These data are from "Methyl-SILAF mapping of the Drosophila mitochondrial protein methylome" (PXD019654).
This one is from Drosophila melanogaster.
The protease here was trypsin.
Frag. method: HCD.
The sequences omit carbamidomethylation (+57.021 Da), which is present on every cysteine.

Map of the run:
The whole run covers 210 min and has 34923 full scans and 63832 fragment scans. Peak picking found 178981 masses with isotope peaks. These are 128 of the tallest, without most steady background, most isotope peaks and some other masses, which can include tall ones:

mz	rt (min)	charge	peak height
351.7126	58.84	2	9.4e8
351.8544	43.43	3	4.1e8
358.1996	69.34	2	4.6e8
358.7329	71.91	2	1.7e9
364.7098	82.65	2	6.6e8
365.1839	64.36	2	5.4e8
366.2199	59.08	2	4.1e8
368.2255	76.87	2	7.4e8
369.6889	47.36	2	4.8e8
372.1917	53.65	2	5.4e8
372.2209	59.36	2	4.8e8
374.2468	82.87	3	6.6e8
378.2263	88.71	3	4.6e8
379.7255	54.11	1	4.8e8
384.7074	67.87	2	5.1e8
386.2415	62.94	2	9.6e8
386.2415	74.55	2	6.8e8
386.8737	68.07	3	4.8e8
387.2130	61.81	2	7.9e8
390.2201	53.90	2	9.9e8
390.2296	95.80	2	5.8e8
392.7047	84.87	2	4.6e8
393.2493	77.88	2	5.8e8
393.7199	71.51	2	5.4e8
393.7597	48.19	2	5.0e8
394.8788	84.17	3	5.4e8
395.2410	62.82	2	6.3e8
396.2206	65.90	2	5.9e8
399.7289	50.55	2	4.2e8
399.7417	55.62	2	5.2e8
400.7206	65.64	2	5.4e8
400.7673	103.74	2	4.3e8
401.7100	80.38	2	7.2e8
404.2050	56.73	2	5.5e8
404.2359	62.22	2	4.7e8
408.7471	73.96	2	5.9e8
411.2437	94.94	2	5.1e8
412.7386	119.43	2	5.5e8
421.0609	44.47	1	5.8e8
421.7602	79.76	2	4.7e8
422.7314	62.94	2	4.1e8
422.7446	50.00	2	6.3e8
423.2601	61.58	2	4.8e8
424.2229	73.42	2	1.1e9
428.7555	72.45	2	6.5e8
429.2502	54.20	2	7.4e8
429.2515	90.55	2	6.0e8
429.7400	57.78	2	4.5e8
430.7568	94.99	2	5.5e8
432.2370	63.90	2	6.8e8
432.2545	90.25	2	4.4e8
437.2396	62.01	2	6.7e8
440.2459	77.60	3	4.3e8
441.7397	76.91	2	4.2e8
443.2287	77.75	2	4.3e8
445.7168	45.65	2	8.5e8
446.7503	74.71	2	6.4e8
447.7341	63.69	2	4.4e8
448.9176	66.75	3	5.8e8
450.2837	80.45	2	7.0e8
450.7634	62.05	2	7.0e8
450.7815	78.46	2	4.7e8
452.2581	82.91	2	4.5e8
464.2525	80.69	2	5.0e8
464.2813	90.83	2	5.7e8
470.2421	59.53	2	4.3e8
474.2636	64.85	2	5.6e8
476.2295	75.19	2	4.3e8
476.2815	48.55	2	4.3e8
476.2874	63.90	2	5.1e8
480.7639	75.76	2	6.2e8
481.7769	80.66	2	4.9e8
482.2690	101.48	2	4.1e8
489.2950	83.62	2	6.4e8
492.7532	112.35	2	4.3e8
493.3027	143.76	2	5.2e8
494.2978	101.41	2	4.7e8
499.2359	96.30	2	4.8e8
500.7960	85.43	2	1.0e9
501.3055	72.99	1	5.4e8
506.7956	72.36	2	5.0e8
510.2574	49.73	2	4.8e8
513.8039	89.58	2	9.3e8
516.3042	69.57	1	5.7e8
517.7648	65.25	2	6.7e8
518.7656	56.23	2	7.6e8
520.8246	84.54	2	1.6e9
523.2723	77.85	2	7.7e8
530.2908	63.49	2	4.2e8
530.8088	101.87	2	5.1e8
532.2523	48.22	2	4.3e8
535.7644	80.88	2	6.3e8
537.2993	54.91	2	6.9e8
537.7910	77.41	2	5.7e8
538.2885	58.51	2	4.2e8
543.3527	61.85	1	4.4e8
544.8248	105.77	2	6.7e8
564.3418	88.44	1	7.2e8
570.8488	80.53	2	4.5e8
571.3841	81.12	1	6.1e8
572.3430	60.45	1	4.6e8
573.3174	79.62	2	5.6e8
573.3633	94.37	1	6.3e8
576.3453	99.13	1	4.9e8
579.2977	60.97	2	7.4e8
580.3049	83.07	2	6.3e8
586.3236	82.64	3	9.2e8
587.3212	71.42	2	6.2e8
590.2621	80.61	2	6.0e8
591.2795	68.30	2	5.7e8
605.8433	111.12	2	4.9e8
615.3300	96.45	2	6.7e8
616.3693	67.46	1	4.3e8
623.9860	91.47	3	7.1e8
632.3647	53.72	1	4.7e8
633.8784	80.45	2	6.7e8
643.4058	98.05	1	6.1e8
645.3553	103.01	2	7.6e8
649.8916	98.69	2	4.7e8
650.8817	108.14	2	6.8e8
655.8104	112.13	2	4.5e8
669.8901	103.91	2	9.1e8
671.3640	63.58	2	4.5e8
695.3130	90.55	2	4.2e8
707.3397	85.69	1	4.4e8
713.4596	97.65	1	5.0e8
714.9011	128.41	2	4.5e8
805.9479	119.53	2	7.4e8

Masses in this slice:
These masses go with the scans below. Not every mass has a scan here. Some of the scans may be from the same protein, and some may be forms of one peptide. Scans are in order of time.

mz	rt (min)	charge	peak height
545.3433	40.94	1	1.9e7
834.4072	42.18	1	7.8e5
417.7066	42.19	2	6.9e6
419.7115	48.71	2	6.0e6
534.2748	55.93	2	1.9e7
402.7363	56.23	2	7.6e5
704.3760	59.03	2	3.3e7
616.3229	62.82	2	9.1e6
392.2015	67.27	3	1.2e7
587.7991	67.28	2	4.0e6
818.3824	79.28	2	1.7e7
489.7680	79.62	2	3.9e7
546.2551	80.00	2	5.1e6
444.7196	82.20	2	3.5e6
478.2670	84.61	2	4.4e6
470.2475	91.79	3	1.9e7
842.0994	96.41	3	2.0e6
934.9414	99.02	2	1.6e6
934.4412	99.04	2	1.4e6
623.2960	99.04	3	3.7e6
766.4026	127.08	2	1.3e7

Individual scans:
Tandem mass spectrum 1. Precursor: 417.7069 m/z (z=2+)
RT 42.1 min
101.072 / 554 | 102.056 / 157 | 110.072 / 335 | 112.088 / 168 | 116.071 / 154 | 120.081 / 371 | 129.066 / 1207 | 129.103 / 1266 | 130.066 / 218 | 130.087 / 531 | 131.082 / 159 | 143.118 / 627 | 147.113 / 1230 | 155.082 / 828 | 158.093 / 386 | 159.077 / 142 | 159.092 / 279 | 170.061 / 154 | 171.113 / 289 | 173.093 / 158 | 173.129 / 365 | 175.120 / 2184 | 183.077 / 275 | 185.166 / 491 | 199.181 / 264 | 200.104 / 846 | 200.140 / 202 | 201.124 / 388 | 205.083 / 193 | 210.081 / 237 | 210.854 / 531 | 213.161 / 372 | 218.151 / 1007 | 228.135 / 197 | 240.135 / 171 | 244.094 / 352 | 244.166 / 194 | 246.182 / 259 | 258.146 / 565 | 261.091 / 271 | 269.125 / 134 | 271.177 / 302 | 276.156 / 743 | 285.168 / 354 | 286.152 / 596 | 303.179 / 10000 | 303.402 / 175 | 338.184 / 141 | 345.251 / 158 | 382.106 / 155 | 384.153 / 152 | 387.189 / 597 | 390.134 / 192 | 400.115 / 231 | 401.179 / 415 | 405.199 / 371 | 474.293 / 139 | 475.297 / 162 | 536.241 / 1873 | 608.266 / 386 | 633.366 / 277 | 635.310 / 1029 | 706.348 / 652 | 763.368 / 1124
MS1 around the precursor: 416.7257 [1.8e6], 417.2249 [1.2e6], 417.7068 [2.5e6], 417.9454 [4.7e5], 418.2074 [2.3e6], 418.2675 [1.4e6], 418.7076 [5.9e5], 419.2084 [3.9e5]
Leading candidate: AGAVMEEK
Estimated probability: 99%
Could also be: none in contention
Fragment annotation: 147.11 [y(1)], 276.16 [y(2)], 405.20 [y(3)], 536.24 [y(4)], 635.31 [y(5)], 706.35 [y(6)], 763.37 [y(7)], 129.07 [b(2)], 200.10 [b(3)], 129.10 [y(1)-H2O], 130.09 [y(1)-NH3], 258.15 [y(2)-H2O], 387.19 [y(3)-H2O], 101.07 [a(2)], 228.14 [internal GAV], 390.13 [internal MEE], 102.06 [imm(E)]

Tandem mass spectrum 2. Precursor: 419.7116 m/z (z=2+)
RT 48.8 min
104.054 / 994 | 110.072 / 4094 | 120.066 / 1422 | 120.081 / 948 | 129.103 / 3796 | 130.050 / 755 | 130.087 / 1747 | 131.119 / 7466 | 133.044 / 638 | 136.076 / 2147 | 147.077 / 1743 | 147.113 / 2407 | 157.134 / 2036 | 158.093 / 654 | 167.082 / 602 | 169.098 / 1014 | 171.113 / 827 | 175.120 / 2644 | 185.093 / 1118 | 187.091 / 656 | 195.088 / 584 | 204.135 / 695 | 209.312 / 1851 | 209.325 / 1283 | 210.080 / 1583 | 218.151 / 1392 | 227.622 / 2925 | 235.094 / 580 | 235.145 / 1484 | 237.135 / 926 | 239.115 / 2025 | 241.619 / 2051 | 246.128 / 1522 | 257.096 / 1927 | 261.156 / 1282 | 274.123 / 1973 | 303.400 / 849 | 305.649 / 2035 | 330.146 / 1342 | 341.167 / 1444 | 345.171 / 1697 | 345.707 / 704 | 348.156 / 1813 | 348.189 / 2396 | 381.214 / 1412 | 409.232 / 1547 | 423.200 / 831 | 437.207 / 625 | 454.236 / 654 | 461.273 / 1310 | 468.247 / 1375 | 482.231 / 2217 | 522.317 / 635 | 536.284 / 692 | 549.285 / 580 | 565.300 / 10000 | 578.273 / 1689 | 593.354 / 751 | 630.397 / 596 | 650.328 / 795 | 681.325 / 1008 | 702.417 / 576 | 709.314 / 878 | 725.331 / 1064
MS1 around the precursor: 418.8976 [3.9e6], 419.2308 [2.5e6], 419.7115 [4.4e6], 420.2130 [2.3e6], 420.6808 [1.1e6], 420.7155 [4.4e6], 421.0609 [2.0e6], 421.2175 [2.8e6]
Leading candidate: LCPSYAK
Estimated probability: 99%
Could also be: none in contention
Fragment annotation: 147.11 [y(1)], 218.15 [y(2)], 381.21 [y(3)], 468.25 [y(4)], 565.30 [y(5)], 725.33 [y(6)], 274.12 [b(2)], 129.10 [y(1)-H2O], 130.09 [y(1)-NH3], 246.13 [a(2)], 330.15 [internal PSY-H2O], 348.16 [internal PSY], 133.04 [imm(C(cam))], 136.08 [imm(Y)]
Probable second peptide in the scan: RMGHAGAIISGGK, charge 3, m/z 418.90; its peaks: 204.14 [y(2)], 261.16 [y(3)], 345.17 [b(3)], 348.19 [y(4)], 461.27 [y(5)], 482.23 [b(4)], 681.33 [b(7)], 702.42 [y(8)]

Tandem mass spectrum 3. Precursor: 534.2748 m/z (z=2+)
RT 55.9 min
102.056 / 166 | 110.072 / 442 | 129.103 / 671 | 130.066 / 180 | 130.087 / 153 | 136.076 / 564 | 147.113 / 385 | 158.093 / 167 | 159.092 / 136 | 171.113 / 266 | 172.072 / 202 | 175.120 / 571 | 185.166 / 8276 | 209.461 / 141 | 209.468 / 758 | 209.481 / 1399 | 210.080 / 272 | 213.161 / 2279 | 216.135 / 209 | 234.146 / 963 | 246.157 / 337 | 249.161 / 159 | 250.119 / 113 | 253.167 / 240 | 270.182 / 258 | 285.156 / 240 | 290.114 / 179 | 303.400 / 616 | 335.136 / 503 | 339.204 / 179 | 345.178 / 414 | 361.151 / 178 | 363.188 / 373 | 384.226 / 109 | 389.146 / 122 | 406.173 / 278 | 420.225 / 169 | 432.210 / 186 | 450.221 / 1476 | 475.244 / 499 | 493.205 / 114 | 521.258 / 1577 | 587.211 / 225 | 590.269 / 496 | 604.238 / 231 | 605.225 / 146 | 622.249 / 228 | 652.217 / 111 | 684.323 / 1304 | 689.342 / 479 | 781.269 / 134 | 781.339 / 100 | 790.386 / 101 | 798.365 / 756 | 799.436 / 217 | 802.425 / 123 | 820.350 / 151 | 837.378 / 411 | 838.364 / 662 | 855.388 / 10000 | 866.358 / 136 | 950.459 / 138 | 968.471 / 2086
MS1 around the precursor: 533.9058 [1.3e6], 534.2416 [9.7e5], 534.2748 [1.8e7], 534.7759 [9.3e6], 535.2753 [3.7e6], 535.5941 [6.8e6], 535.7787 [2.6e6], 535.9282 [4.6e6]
Leading candidate: VLGNYASESK
Estimated probability: 99%
Could also be: none in contention
Fragment annotation: 147.11 [y(1)], 234.15 [y(2)], 363.19 [y(3)], 450.22 [y(4)], 521.26 [y(5)], 684.32 [y(6)], 798.37 [y(7)], 855.39 [y(8)], 968.47 [y(9)], 213.16 [b(2)], 270.18 [b(3)], 384.23 [b(4)], 129.10 [y(1)-H2O], 130.09 [y(1)-NH3], 216.14 [y(2)-H2O], 345.18 [y(3)-H2O], 432.21 [y(4)-H2O], 781.34 [y(7)-NH3], 837.38 [y(8)-H2O], 838.36 [y(8)-NH3], 950.46 [y(9)-H2O], 185.17 [a(2)], 171.11 [internal LG], 172.07 [internal GN], 285.16 [internal LGN], 335.14 [internal GNY], 406.17 [internal GNYA], 102.06 [imm(E)], 136.08 [imm(Y)]

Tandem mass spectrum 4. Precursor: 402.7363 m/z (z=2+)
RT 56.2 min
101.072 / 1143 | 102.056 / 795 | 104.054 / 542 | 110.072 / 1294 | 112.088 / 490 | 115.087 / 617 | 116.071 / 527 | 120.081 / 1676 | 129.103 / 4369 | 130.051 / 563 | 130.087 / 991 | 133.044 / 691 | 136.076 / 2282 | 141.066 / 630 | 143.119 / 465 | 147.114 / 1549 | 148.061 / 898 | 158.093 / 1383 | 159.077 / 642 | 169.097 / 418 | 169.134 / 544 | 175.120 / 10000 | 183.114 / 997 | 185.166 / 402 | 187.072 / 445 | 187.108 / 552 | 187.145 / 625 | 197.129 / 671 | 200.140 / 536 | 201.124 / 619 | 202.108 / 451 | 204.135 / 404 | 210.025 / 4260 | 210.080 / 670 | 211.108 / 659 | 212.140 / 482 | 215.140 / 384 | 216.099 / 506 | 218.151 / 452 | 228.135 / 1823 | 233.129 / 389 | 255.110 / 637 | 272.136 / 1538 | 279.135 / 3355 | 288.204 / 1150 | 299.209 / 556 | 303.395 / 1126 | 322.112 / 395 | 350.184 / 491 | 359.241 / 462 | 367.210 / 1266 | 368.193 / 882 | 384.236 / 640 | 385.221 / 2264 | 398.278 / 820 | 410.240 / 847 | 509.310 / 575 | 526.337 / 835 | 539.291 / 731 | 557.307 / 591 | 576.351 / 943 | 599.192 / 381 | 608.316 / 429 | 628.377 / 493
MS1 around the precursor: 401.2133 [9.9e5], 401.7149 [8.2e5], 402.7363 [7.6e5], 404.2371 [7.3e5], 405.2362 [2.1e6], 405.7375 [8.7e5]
Leading candidate: unknown

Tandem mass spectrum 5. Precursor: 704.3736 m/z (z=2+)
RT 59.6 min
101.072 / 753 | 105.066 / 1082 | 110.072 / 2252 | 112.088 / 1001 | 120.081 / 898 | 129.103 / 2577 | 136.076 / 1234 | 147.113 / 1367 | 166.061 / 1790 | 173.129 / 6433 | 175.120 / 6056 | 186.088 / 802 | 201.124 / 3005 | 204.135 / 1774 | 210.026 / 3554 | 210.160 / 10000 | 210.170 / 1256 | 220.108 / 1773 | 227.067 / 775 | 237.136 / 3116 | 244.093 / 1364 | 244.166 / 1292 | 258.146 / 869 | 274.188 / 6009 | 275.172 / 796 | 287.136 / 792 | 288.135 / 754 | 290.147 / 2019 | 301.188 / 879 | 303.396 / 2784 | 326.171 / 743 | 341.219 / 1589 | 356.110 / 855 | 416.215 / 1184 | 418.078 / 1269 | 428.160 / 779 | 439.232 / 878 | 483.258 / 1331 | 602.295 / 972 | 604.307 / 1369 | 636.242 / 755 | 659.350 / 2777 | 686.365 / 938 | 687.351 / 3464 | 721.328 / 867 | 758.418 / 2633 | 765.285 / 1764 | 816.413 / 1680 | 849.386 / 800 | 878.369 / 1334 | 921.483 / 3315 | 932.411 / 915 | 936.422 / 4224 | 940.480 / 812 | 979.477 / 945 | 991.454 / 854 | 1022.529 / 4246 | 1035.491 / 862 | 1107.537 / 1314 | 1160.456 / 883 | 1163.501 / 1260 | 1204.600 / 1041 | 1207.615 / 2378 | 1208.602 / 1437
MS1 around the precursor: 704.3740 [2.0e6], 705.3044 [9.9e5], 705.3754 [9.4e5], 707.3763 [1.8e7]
Leading candidate: SLGQTYVSRPDGK
Estimated probability: 90%
Could also be: none in contention
Fragment annotation: 147.11 [y(1)], 204.14 [y(2)], 416.22 [y(4)], 659.35 [y(6)], 758.42 [y(7)], 921.48 [y(8)], 1022.53 [y(9)], 1207.62 [y(11)], 604.31 [y(11)^2], 201.12 [b(2)], 258.15 [b(3)], 1204.60 [b(11)], 129.10 [y(1)-H2O], 173.13 [a(2)], 287.14 [internal GQT], 101.07 [imm(Q)], 112.09 [imm(R-NH3)], 136.08 [imm(Y)]
Probable second peptide in the scan: VHKECCHGDLLECADDR, charge 3, m/z 705.30; its peaks: 175.12 [y(1)], 237.14 [b(2)], 290.15 [y(2)], 636.24 [y(5)], 765.29 [y(6)], 878.37 [y(7)], 991.45 [y(8)], 1163.50 [y(10)]

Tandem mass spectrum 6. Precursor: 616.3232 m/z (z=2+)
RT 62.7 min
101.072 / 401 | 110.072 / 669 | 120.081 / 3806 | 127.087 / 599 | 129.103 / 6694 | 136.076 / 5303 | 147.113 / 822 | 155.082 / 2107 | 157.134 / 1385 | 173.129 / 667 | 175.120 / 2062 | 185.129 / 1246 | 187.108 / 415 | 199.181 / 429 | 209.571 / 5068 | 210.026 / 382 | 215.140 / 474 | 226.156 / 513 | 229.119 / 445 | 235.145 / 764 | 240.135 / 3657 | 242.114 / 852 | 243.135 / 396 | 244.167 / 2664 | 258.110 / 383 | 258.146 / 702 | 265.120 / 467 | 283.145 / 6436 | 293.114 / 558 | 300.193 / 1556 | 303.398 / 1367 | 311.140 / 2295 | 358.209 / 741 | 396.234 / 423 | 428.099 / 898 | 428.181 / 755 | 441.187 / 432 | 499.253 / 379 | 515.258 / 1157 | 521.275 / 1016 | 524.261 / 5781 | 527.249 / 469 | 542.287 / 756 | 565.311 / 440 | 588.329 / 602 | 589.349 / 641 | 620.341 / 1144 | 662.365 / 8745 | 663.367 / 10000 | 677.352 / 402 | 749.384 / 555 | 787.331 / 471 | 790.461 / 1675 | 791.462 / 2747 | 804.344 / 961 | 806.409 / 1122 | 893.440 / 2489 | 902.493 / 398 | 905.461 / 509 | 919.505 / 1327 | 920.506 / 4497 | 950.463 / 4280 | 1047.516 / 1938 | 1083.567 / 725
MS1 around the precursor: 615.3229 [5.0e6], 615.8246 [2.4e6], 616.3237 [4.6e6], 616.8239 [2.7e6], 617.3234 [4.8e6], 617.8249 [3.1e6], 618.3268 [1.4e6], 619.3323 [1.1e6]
Leading candidate: LAPGSGEVYNPK
Estimated probability: 99%
Could also be: none in contention
Fragment annotation: 147.11 [y(1)], 244.17 [y(2)], 358.21 [y(3)], 521.28 [y(4)], 620.34 [y(5)], 749.38 [y(6)], 806.41 [y(7)], 893.44 [y(8)], 950.46 [y(9)], 1047.52 [y(10)], 524.26 [y(10)^2], 185.13 [b(2)], 129.10 [y(1)-H2O], 226.16 [y(2)-H2O], 515.26 [y(10)-H2O^2], 157.13 [a(2)], 242.11 [internal PGS], 428.18 [internal PGSGE], 527.25 [internal PGSGEV], 136.08 [imm(Y)]

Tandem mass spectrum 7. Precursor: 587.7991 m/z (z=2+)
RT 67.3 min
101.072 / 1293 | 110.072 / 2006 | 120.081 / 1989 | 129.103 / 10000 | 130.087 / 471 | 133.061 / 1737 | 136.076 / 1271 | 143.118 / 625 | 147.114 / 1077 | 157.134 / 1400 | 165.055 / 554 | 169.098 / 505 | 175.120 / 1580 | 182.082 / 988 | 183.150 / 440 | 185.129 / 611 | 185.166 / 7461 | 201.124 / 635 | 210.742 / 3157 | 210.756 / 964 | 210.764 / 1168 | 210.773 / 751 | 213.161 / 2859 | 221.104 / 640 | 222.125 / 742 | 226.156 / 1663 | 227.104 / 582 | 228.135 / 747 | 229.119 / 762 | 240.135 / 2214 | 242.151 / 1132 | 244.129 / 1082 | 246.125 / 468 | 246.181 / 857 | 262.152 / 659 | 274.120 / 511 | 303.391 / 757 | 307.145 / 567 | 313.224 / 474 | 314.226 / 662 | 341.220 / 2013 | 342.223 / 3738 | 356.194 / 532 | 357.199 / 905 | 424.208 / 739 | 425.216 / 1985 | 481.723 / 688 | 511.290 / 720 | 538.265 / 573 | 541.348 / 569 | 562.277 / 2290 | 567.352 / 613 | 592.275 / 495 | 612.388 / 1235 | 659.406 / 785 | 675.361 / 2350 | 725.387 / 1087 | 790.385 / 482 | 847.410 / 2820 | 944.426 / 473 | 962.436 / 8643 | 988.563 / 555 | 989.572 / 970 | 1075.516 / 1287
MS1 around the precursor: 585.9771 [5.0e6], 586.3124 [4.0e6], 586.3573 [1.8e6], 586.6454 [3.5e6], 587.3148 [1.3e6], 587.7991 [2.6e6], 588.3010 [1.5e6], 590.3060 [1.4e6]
Leading candidate: VLDGDLHYSR
Estimated probability: 99%
Could also be: none in contention
Fragment annotation: 175.12 [y(1)], 262.15 [y(2)], 425.22 [y(3)], 562.28 [y(4)], 675.36 [y(5)], 790.39 [y(6)], 847.41 [y(7)], 424.21 [y(7)^2], 962.44 [y(8)], 481.72 [y(8)^2], 1075.52 [y(9)], 538.27 [y(9)^2], 213.16 [b(2)], 944.43 [y(8)-H2O], 185.17 [a(2)], 201.12 [internal LD-CO], 229.12 [internal LD], 110.07 [imm(H)], 136.08 [imm(Y)]

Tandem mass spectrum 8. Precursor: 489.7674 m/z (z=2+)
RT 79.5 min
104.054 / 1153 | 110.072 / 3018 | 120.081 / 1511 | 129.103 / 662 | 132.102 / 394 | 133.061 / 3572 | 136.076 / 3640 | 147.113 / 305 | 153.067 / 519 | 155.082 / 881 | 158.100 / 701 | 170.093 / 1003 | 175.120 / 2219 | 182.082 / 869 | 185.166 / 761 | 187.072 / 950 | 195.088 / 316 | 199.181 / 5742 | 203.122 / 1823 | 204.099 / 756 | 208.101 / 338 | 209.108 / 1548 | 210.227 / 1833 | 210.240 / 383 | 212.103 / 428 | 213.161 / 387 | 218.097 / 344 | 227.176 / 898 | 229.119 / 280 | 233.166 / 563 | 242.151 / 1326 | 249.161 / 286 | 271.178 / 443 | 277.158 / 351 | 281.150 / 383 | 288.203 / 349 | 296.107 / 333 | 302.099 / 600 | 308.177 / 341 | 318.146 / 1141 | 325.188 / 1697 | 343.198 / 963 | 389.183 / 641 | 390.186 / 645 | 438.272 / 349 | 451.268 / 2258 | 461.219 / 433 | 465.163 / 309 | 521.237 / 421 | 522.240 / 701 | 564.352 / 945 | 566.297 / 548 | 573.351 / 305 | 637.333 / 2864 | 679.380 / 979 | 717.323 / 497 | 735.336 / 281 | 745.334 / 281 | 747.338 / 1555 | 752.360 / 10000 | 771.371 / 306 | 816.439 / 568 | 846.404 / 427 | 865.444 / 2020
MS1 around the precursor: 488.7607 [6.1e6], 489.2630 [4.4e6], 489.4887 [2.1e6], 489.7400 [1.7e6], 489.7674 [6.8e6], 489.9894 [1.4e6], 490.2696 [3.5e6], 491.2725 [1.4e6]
Leading candidate: IIDADYIR
Estimated probability: 99%
Could also be: none in contention
Fragment annotation: 175.12 [y(1)], 288.20 [y(2)], 451.27 [y(3)], 566.30 [y(4)], 637.33 [y(5)], 752.36 [y(6)], 865.44 [y(7)], 227.18 [b(2)], 271.18 [y(2)-NH3], 735.34 [y(6)-NH3], 199.18 [a(2)], 187.07 [internal DA], 229.12 [internal ID], 249.16 [internal YI-CO], 277.16 [internal YI], 302.10 [internal DAD], 465.16 [internal DADY], 136.08 [imm(Y)]

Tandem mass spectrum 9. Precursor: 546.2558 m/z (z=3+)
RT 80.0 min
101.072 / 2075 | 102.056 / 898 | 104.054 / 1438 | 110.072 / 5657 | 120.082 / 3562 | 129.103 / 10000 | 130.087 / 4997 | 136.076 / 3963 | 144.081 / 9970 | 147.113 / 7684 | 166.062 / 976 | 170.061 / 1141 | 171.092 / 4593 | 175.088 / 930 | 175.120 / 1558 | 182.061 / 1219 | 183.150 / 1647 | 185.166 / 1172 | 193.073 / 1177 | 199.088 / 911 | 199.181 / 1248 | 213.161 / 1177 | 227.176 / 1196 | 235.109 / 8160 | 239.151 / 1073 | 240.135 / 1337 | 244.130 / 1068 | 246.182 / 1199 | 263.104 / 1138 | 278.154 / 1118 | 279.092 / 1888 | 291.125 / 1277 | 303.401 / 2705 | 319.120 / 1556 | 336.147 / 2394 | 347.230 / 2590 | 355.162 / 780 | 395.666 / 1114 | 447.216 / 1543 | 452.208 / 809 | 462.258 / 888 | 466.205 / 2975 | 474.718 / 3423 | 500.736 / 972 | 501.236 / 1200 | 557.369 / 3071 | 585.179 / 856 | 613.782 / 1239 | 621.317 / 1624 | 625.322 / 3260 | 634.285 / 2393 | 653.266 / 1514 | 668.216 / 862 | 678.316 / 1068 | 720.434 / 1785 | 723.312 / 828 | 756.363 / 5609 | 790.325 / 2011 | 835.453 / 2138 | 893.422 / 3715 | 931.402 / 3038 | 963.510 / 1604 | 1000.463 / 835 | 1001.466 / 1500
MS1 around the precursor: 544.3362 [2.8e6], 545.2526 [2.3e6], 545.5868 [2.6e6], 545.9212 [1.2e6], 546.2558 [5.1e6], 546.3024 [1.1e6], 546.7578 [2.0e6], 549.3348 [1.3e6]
Leading candidate: DFQKDPLHDEMMK isolated at M+3
Estimated probability: 99%
Could also be: none in contention
Fragment annotation: 147.11 [y(1)], 278.15 [y(2)], 653.27 [y(5)], 790.33 [y(6)], 395.67 [y(6)^2], 452.21 [y(7)^2], 1000.46 [y(8)], 500.74 [y(8)^2], 263.10 [b(2)], 634.29 [b(5)], 129.10 [y(1)-H2O], 130.09 [y(1)-NH3], 613.78 [y(10)-NH3^2], 235.11 [a(2)], 723.31 [internal PLHDEM], 101.07 [imm(Q)], 102.06 [imm(E)], 104.05 [imm(M)], 110.07 [imm(H)], 120.08 [imm(F)], 501.24 [y(8)^2 isotope], 1001.47 [y(8) isotope]

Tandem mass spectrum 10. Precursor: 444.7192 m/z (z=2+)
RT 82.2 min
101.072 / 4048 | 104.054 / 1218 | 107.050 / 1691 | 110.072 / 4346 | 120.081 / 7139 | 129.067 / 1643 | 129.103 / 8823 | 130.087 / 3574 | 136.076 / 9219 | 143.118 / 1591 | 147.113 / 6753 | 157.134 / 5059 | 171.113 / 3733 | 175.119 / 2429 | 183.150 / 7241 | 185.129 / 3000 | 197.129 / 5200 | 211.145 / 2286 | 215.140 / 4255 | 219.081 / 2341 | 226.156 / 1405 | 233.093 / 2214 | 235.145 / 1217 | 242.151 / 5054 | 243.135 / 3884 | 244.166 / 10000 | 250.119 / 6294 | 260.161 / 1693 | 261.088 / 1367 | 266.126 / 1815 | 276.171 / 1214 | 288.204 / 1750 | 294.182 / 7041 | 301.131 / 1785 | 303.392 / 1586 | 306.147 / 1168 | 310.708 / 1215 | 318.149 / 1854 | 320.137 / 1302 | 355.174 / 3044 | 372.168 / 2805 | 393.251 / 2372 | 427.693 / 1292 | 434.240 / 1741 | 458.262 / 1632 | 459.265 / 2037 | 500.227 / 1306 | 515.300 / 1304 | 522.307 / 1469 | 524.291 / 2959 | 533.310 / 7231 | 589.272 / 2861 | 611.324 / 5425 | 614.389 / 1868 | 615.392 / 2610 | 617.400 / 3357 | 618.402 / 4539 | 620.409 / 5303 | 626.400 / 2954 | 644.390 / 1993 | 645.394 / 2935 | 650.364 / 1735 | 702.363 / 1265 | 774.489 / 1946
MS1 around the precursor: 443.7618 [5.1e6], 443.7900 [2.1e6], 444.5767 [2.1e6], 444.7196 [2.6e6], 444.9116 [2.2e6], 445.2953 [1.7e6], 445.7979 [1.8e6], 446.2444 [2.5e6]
Leading candidate: NYSMVFK
Estimated probability: 98%
Could also be: none in contention
Fragment annotation: 147.11 [y(1)], 294.18 [y(2)], 393.25 [y(3)], 524.29 [y(4)], 611.32 [y(5)], 129.10 [y(1)-H2O], 130.09 [y(1)-NH3], 276.17 [y(2)-H2O], 261.09 [b(2)-NH3], 250.12 [a(2)], 318.15 [internal SMV], 104.05 [imm(M)], 120.08 [imm(F)], 136.08 [imm(Y)]

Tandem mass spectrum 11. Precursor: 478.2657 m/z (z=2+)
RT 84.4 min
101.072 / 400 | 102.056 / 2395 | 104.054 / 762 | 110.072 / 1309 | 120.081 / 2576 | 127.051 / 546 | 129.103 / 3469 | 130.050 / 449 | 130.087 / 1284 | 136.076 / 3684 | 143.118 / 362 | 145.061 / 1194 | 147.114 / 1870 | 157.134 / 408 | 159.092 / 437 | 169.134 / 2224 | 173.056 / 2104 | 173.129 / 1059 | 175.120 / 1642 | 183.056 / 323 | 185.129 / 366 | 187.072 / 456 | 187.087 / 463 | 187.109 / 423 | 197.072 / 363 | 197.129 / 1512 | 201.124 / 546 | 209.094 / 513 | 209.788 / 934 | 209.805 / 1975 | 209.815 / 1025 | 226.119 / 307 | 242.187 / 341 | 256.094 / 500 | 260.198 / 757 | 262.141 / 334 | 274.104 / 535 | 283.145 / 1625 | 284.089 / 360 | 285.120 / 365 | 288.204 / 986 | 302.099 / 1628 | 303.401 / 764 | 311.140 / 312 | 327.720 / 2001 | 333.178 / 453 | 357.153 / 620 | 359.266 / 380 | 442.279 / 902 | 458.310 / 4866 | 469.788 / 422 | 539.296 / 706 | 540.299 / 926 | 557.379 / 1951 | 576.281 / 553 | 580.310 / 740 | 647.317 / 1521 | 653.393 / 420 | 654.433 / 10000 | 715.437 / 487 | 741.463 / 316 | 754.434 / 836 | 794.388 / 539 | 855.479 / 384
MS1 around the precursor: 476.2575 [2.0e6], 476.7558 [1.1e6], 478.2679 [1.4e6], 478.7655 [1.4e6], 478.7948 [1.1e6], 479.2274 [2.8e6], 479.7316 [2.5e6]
Leading candidate: N(deam)GEPVGILR
Estimated probability: 98%
Could also be: none in contention
Fragment annotation: 175.12 [y(1)], 288.20 [y(2)], 458.31 [y(4)], 557.38 [y(5)], 654.43 [y(6)], 327.72 [y(6)^2], 173.06 [b(2)], 302.10 [b(3)], 284.09 [b(3)-H2O], 145.06 [a(2)], 274.10 [a(3)], 102.06 [imm(E)]

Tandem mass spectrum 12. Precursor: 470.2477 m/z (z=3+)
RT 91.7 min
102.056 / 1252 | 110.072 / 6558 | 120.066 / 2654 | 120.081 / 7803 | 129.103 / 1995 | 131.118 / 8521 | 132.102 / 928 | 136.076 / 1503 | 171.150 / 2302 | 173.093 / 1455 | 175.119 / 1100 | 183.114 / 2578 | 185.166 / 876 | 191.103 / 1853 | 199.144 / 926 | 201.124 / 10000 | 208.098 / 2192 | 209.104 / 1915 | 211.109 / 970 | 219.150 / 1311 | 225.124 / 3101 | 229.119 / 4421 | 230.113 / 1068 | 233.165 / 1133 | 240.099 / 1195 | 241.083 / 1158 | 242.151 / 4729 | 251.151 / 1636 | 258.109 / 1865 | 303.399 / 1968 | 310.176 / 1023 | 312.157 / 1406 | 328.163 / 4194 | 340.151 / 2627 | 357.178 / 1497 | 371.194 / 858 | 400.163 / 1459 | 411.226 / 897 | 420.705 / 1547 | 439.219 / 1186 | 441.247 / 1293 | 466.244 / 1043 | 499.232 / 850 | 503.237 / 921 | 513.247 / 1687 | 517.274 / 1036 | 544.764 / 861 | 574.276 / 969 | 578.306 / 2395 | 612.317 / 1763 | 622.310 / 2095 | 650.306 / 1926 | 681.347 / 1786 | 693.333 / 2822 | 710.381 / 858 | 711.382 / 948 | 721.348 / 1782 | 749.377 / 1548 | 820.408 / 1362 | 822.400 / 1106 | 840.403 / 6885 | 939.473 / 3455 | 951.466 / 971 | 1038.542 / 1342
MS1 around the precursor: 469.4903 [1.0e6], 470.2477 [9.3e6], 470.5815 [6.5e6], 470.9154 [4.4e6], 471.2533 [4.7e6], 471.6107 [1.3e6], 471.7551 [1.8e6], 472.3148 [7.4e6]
Leading candidate: none found

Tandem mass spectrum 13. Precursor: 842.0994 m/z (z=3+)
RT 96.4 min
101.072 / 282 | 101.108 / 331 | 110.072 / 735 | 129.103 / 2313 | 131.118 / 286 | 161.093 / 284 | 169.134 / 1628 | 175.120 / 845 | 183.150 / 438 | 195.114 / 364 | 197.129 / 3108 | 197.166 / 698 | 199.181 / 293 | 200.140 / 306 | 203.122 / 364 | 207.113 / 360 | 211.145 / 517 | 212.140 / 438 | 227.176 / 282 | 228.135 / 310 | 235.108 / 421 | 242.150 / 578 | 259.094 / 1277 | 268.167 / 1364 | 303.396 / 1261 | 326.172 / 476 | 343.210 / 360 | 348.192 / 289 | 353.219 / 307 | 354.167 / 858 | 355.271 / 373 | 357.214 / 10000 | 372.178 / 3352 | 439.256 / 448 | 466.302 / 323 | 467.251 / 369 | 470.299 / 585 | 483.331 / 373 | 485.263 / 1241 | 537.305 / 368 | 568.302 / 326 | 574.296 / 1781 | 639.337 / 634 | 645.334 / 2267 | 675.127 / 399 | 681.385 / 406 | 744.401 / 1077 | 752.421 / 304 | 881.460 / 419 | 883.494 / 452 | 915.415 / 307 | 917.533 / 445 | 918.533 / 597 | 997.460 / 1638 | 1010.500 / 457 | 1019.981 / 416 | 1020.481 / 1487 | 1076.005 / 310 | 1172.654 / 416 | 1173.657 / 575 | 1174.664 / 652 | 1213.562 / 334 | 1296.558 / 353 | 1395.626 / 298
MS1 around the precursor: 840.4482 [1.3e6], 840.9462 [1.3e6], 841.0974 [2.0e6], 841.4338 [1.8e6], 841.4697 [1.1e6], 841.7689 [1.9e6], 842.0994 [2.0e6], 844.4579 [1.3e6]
Leading candidate: KILQPLIDCDLSDEHVAPNSTR isolated at M+3
Estimated probability: 90%
Could also be: none in contention
Fragment annotation: 175.12 [y(1)], 574.30 [y(5)], 645.33 [y(6)], 744.40 [y(7)], 881.46 [y(8)], 1010.50 [y(9)], 1019.98 [y(18)^2], 355.27 [b(3)], 483.33 [b(4)], 169.13 [b(3)-H2O^2], 466.30 [b(4)-NH3], 101.11 [a(1)], 101.07 [imm(Q)], 110.07 [imm(H)], 1020.48 [y(18)^2 isotope]

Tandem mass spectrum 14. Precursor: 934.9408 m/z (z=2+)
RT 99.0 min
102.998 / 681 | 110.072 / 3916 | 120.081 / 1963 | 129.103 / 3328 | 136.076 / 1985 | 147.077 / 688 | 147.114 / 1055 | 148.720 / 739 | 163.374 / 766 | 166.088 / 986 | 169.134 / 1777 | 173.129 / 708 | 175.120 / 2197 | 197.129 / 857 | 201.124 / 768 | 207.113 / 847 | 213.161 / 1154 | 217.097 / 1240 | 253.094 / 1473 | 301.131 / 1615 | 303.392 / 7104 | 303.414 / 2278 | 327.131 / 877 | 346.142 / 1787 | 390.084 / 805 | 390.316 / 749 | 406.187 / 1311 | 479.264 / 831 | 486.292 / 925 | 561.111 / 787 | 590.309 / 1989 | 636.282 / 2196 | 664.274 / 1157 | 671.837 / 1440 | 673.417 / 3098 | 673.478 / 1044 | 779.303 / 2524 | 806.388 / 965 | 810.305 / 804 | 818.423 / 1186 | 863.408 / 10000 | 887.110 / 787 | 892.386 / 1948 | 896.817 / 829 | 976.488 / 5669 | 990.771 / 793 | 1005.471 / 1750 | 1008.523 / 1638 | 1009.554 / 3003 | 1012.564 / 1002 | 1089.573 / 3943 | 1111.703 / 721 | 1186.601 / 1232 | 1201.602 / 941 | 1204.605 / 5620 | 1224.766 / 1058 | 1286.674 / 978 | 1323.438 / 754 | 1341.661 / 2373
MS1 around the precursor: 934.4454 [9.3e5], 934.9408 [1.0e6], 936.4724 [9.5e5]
Leading candidate: FSEYHDLIGSEALACR isolated at M+1
Estimated probability: 99%
Could also be: none in contention
Fragment annotation: 175.12 [y(1)], 406.19 [y(3)], 590.31 [y(5)], 806.39 [y(7)], 863.41 [y(8)], 976.49 [y(9)], 1089.57 [y(10)], 1204.61 [y(11)], 1341.66 [y(12)], 664.27 [b(5)], 779.30 [b(6)], 892.39 [b(7)], 1005.47 [b(8)], 1186.60 [y(11)-H2O], 217.10 [b(2)-H2O], 346.14 [b(3)-H2O], 207.11 [a(2)], 636.28 [a(5)], 253.09 [internal HD], 301.13 [internal YH], 479.26 [internal HDLI], 110.07 [imm(H)], 120.08 [imm(F)], 136.08 [imm(Y)]

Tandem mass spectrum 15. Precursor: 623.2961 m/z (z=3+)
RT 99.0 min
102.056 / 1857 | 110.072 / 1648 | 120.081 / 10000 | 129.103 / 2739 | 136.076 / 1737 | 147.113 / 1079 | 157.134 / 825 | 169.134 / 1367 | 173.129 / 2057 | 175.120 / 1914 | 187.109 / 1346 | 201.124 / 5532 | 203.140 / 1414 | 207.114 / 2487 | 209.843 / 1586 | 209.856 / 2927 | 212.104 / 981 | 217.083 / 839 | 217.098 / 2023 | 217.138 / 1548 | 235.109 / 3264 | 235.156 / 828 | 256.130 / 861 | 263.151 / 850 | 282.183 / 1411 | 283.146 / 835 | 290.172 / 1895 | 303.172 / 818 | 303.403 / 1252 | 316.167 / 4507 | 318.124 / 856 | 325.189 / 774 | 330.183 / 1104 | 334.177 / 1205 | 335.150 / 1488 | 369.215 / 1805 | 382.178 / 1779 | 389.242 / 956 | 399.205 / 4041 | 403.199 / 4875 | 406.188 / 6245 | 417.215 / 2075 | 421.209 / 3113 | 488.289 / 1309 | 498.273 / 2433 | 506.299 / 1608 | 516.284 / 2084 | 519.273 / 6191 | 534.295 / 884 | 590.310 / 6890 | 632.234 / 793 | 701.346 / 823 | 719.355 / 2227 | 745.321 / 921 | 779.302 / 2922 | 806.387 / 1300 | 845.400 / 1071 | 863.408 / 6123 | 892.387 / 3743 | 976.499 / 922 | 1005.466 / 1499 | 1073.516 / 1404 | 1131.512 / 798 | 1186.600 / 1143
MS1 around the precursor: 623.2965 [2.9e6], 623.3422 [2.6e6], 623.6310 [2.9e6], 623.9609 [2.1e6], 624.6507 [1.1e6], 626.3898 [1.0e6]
Leading candidate: FSEYHDLIGSEALACR
Estimated probability: 99%
Could also be: none in contention
Fragment annotation: 175.12 [y(1)], 335.15 [y(2)], 406.19 [y(3)], 519.27 [y(4)], 590.31 [y(5)], 719.36 [y(6)], 806.39 [y(7)], 863.41 [y(8)], 976.50 [y(9)], 235.11 [b(2)], 779.30 [b(6)], 892.39 [b(7)], 1005.47 [b(8)], 318.12 [y(2)-NH3], 701.35 [y(6)-H2O], 845.40 [y(8)-H2O], 1186.60 [y(11)-H2O], 217.10 [b(2)-H2O], 1131.51 [b(10)-H2O], 207.11 [a(2)], 217.08 [internal SE], 102.06 [imm(E)], 110.07 [imm(H)], 120.08 [imm(F)], 136.08 [imm(Y)]

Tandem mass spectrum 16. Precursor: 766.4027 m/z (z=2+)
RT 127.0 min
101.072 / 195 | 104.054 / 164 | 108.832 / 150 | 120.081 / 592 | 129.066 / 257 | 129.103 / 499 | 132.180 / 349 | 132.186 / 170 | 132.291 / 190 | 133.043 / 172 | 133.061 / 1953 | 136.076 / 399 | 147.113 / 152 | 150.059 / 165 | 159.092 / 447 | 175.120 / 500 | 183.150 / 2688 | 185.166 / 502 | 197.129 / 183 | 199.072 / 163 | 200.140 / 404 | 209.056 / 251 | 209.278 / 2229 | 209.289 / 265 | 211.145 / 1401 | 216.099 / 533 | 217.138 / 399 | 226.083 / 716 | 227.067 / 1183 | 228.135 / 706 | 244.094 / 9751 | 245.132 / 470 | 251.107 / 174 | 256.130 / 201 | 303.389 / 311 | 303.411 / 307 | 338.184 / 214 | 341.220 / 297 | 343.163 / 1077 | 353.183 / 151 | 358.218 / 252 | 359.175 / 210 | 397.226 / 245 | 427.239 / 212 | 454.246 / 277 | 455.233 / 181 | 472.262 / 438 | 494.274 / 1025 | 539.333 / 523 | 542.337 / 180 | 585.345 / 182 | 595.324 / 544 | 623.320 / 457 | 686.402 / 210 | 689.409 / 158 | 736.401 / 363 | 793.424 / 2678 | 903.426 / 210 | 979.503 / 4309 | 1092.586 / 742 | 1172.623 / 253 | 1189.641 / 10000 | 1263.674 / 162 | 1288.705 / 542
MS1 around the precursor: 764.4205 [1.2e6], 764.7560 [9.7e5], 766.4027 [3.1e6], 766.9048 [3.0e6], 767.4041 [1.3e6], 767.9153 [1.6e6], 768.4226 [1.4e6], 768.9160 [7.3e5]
Leading candidate: DQVPIWGLEGVYR
Estimated probability: 99%
Could also be: none in contention
Fragment annotation: 175.12 [y(1)], 338.18 [y(2)], 494.27 [y(4)], 623.32 [y(5)], 736.40 [y(6)], 793.42 [y(7)], 979.50 [y(8)], 1092.59 [y(9)], 1189.64 [y(10)], 595.32 [y(10)^2], 1288.71 [y(11)], 244.09 [b(2)], 343.16 [b(3)], 1172.62 [y(10)-NH3], 226.08 [b(2)-H2O], 227.07 [b(2)-NH3], 216.10 [a(2)], 183.15 [internal PI-CO], 197.13 [internal VP], 200.14 [internal QV-CO], 211.15 [internal PI], 228.14 [internal QV], 397.23 [internal PIW], 454.25 [internal PIWG], 101.07 [imm(Q)], 136.08 [imm(Y)], 159.09 [imm(W)]

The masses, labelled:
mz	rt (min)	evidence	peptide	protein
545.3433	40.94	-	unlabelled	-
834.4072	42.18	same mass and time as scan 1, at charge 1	AGAVMEEK	FI21471p1 (T2FFP0)
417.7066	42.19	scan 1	AGAVMEEK	FI21471p1 (T2FFP0)
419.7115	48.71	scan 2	LCPSYAK	FI21471p1 (T2FFP0)
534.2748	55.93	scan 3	VLGNYASESK	FI21471p1 (T2FFP0)
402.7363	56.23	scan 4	unlabelled	-
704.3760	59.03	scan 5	SLGQTYVSRPDGK	FI21471p1 (T2FFP0)
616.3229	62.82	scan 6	LAPGSGEVYNPK	FI21471p1 (T2FFP0)
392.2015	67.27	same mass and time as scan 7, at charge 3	VLDGDLHYSR	FI21471p1 (T2FFP0)
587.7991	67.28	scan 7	VLDGDLHYSR	FI21471p1 (T2FFP0)
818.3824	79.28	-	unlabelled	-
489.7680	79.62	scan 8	IIDADYIR	FI21471p1 (T2FFP0)
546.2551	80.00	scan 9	DFQKDPLHDEMMK isolated at M+3	FI21471p1 (T2FFP0)
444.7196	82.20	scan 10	NYSMVFK	FI21471p1 (T2FFP0)
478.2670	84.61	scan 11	N(deam)GEPVGILR	FI21471p1 (T2FFP0)
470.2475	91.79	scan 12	unlabelled	-
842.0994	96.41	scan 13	KILQPLIDCDLSDEHVAPNSTR isolated at M+3	FI21471p1 (T2FFP0)
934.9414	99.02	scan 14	FSEYHDLIGSEALACR isolated at M+1	FI21471p1 (T2FFP0)
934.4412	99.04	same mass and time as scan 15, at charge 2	FSEYHDLIGSEALACR	FI21471p1 (T2FFP0)
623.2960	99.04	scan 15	FSEYHDLIGSEALACR	FI21471p1 (T2FFP0)
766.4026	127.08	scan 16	DQVPIWGLEGVYR	FI21471p1 (T2FFP0)

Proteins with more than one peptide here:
- Scans 1, 2, 3, 5, 6, 7, 8, 9, 10, 11, 13, 14, 15 and 16: 13 peptides of FI21471p1 (CG6385-RA, T2FFP0). These scans cover residues 347-353, 447-453, 462-482, 523-548, 609-620, 674-695, 813-834, 845-865 and 895-904 of its 907 residues.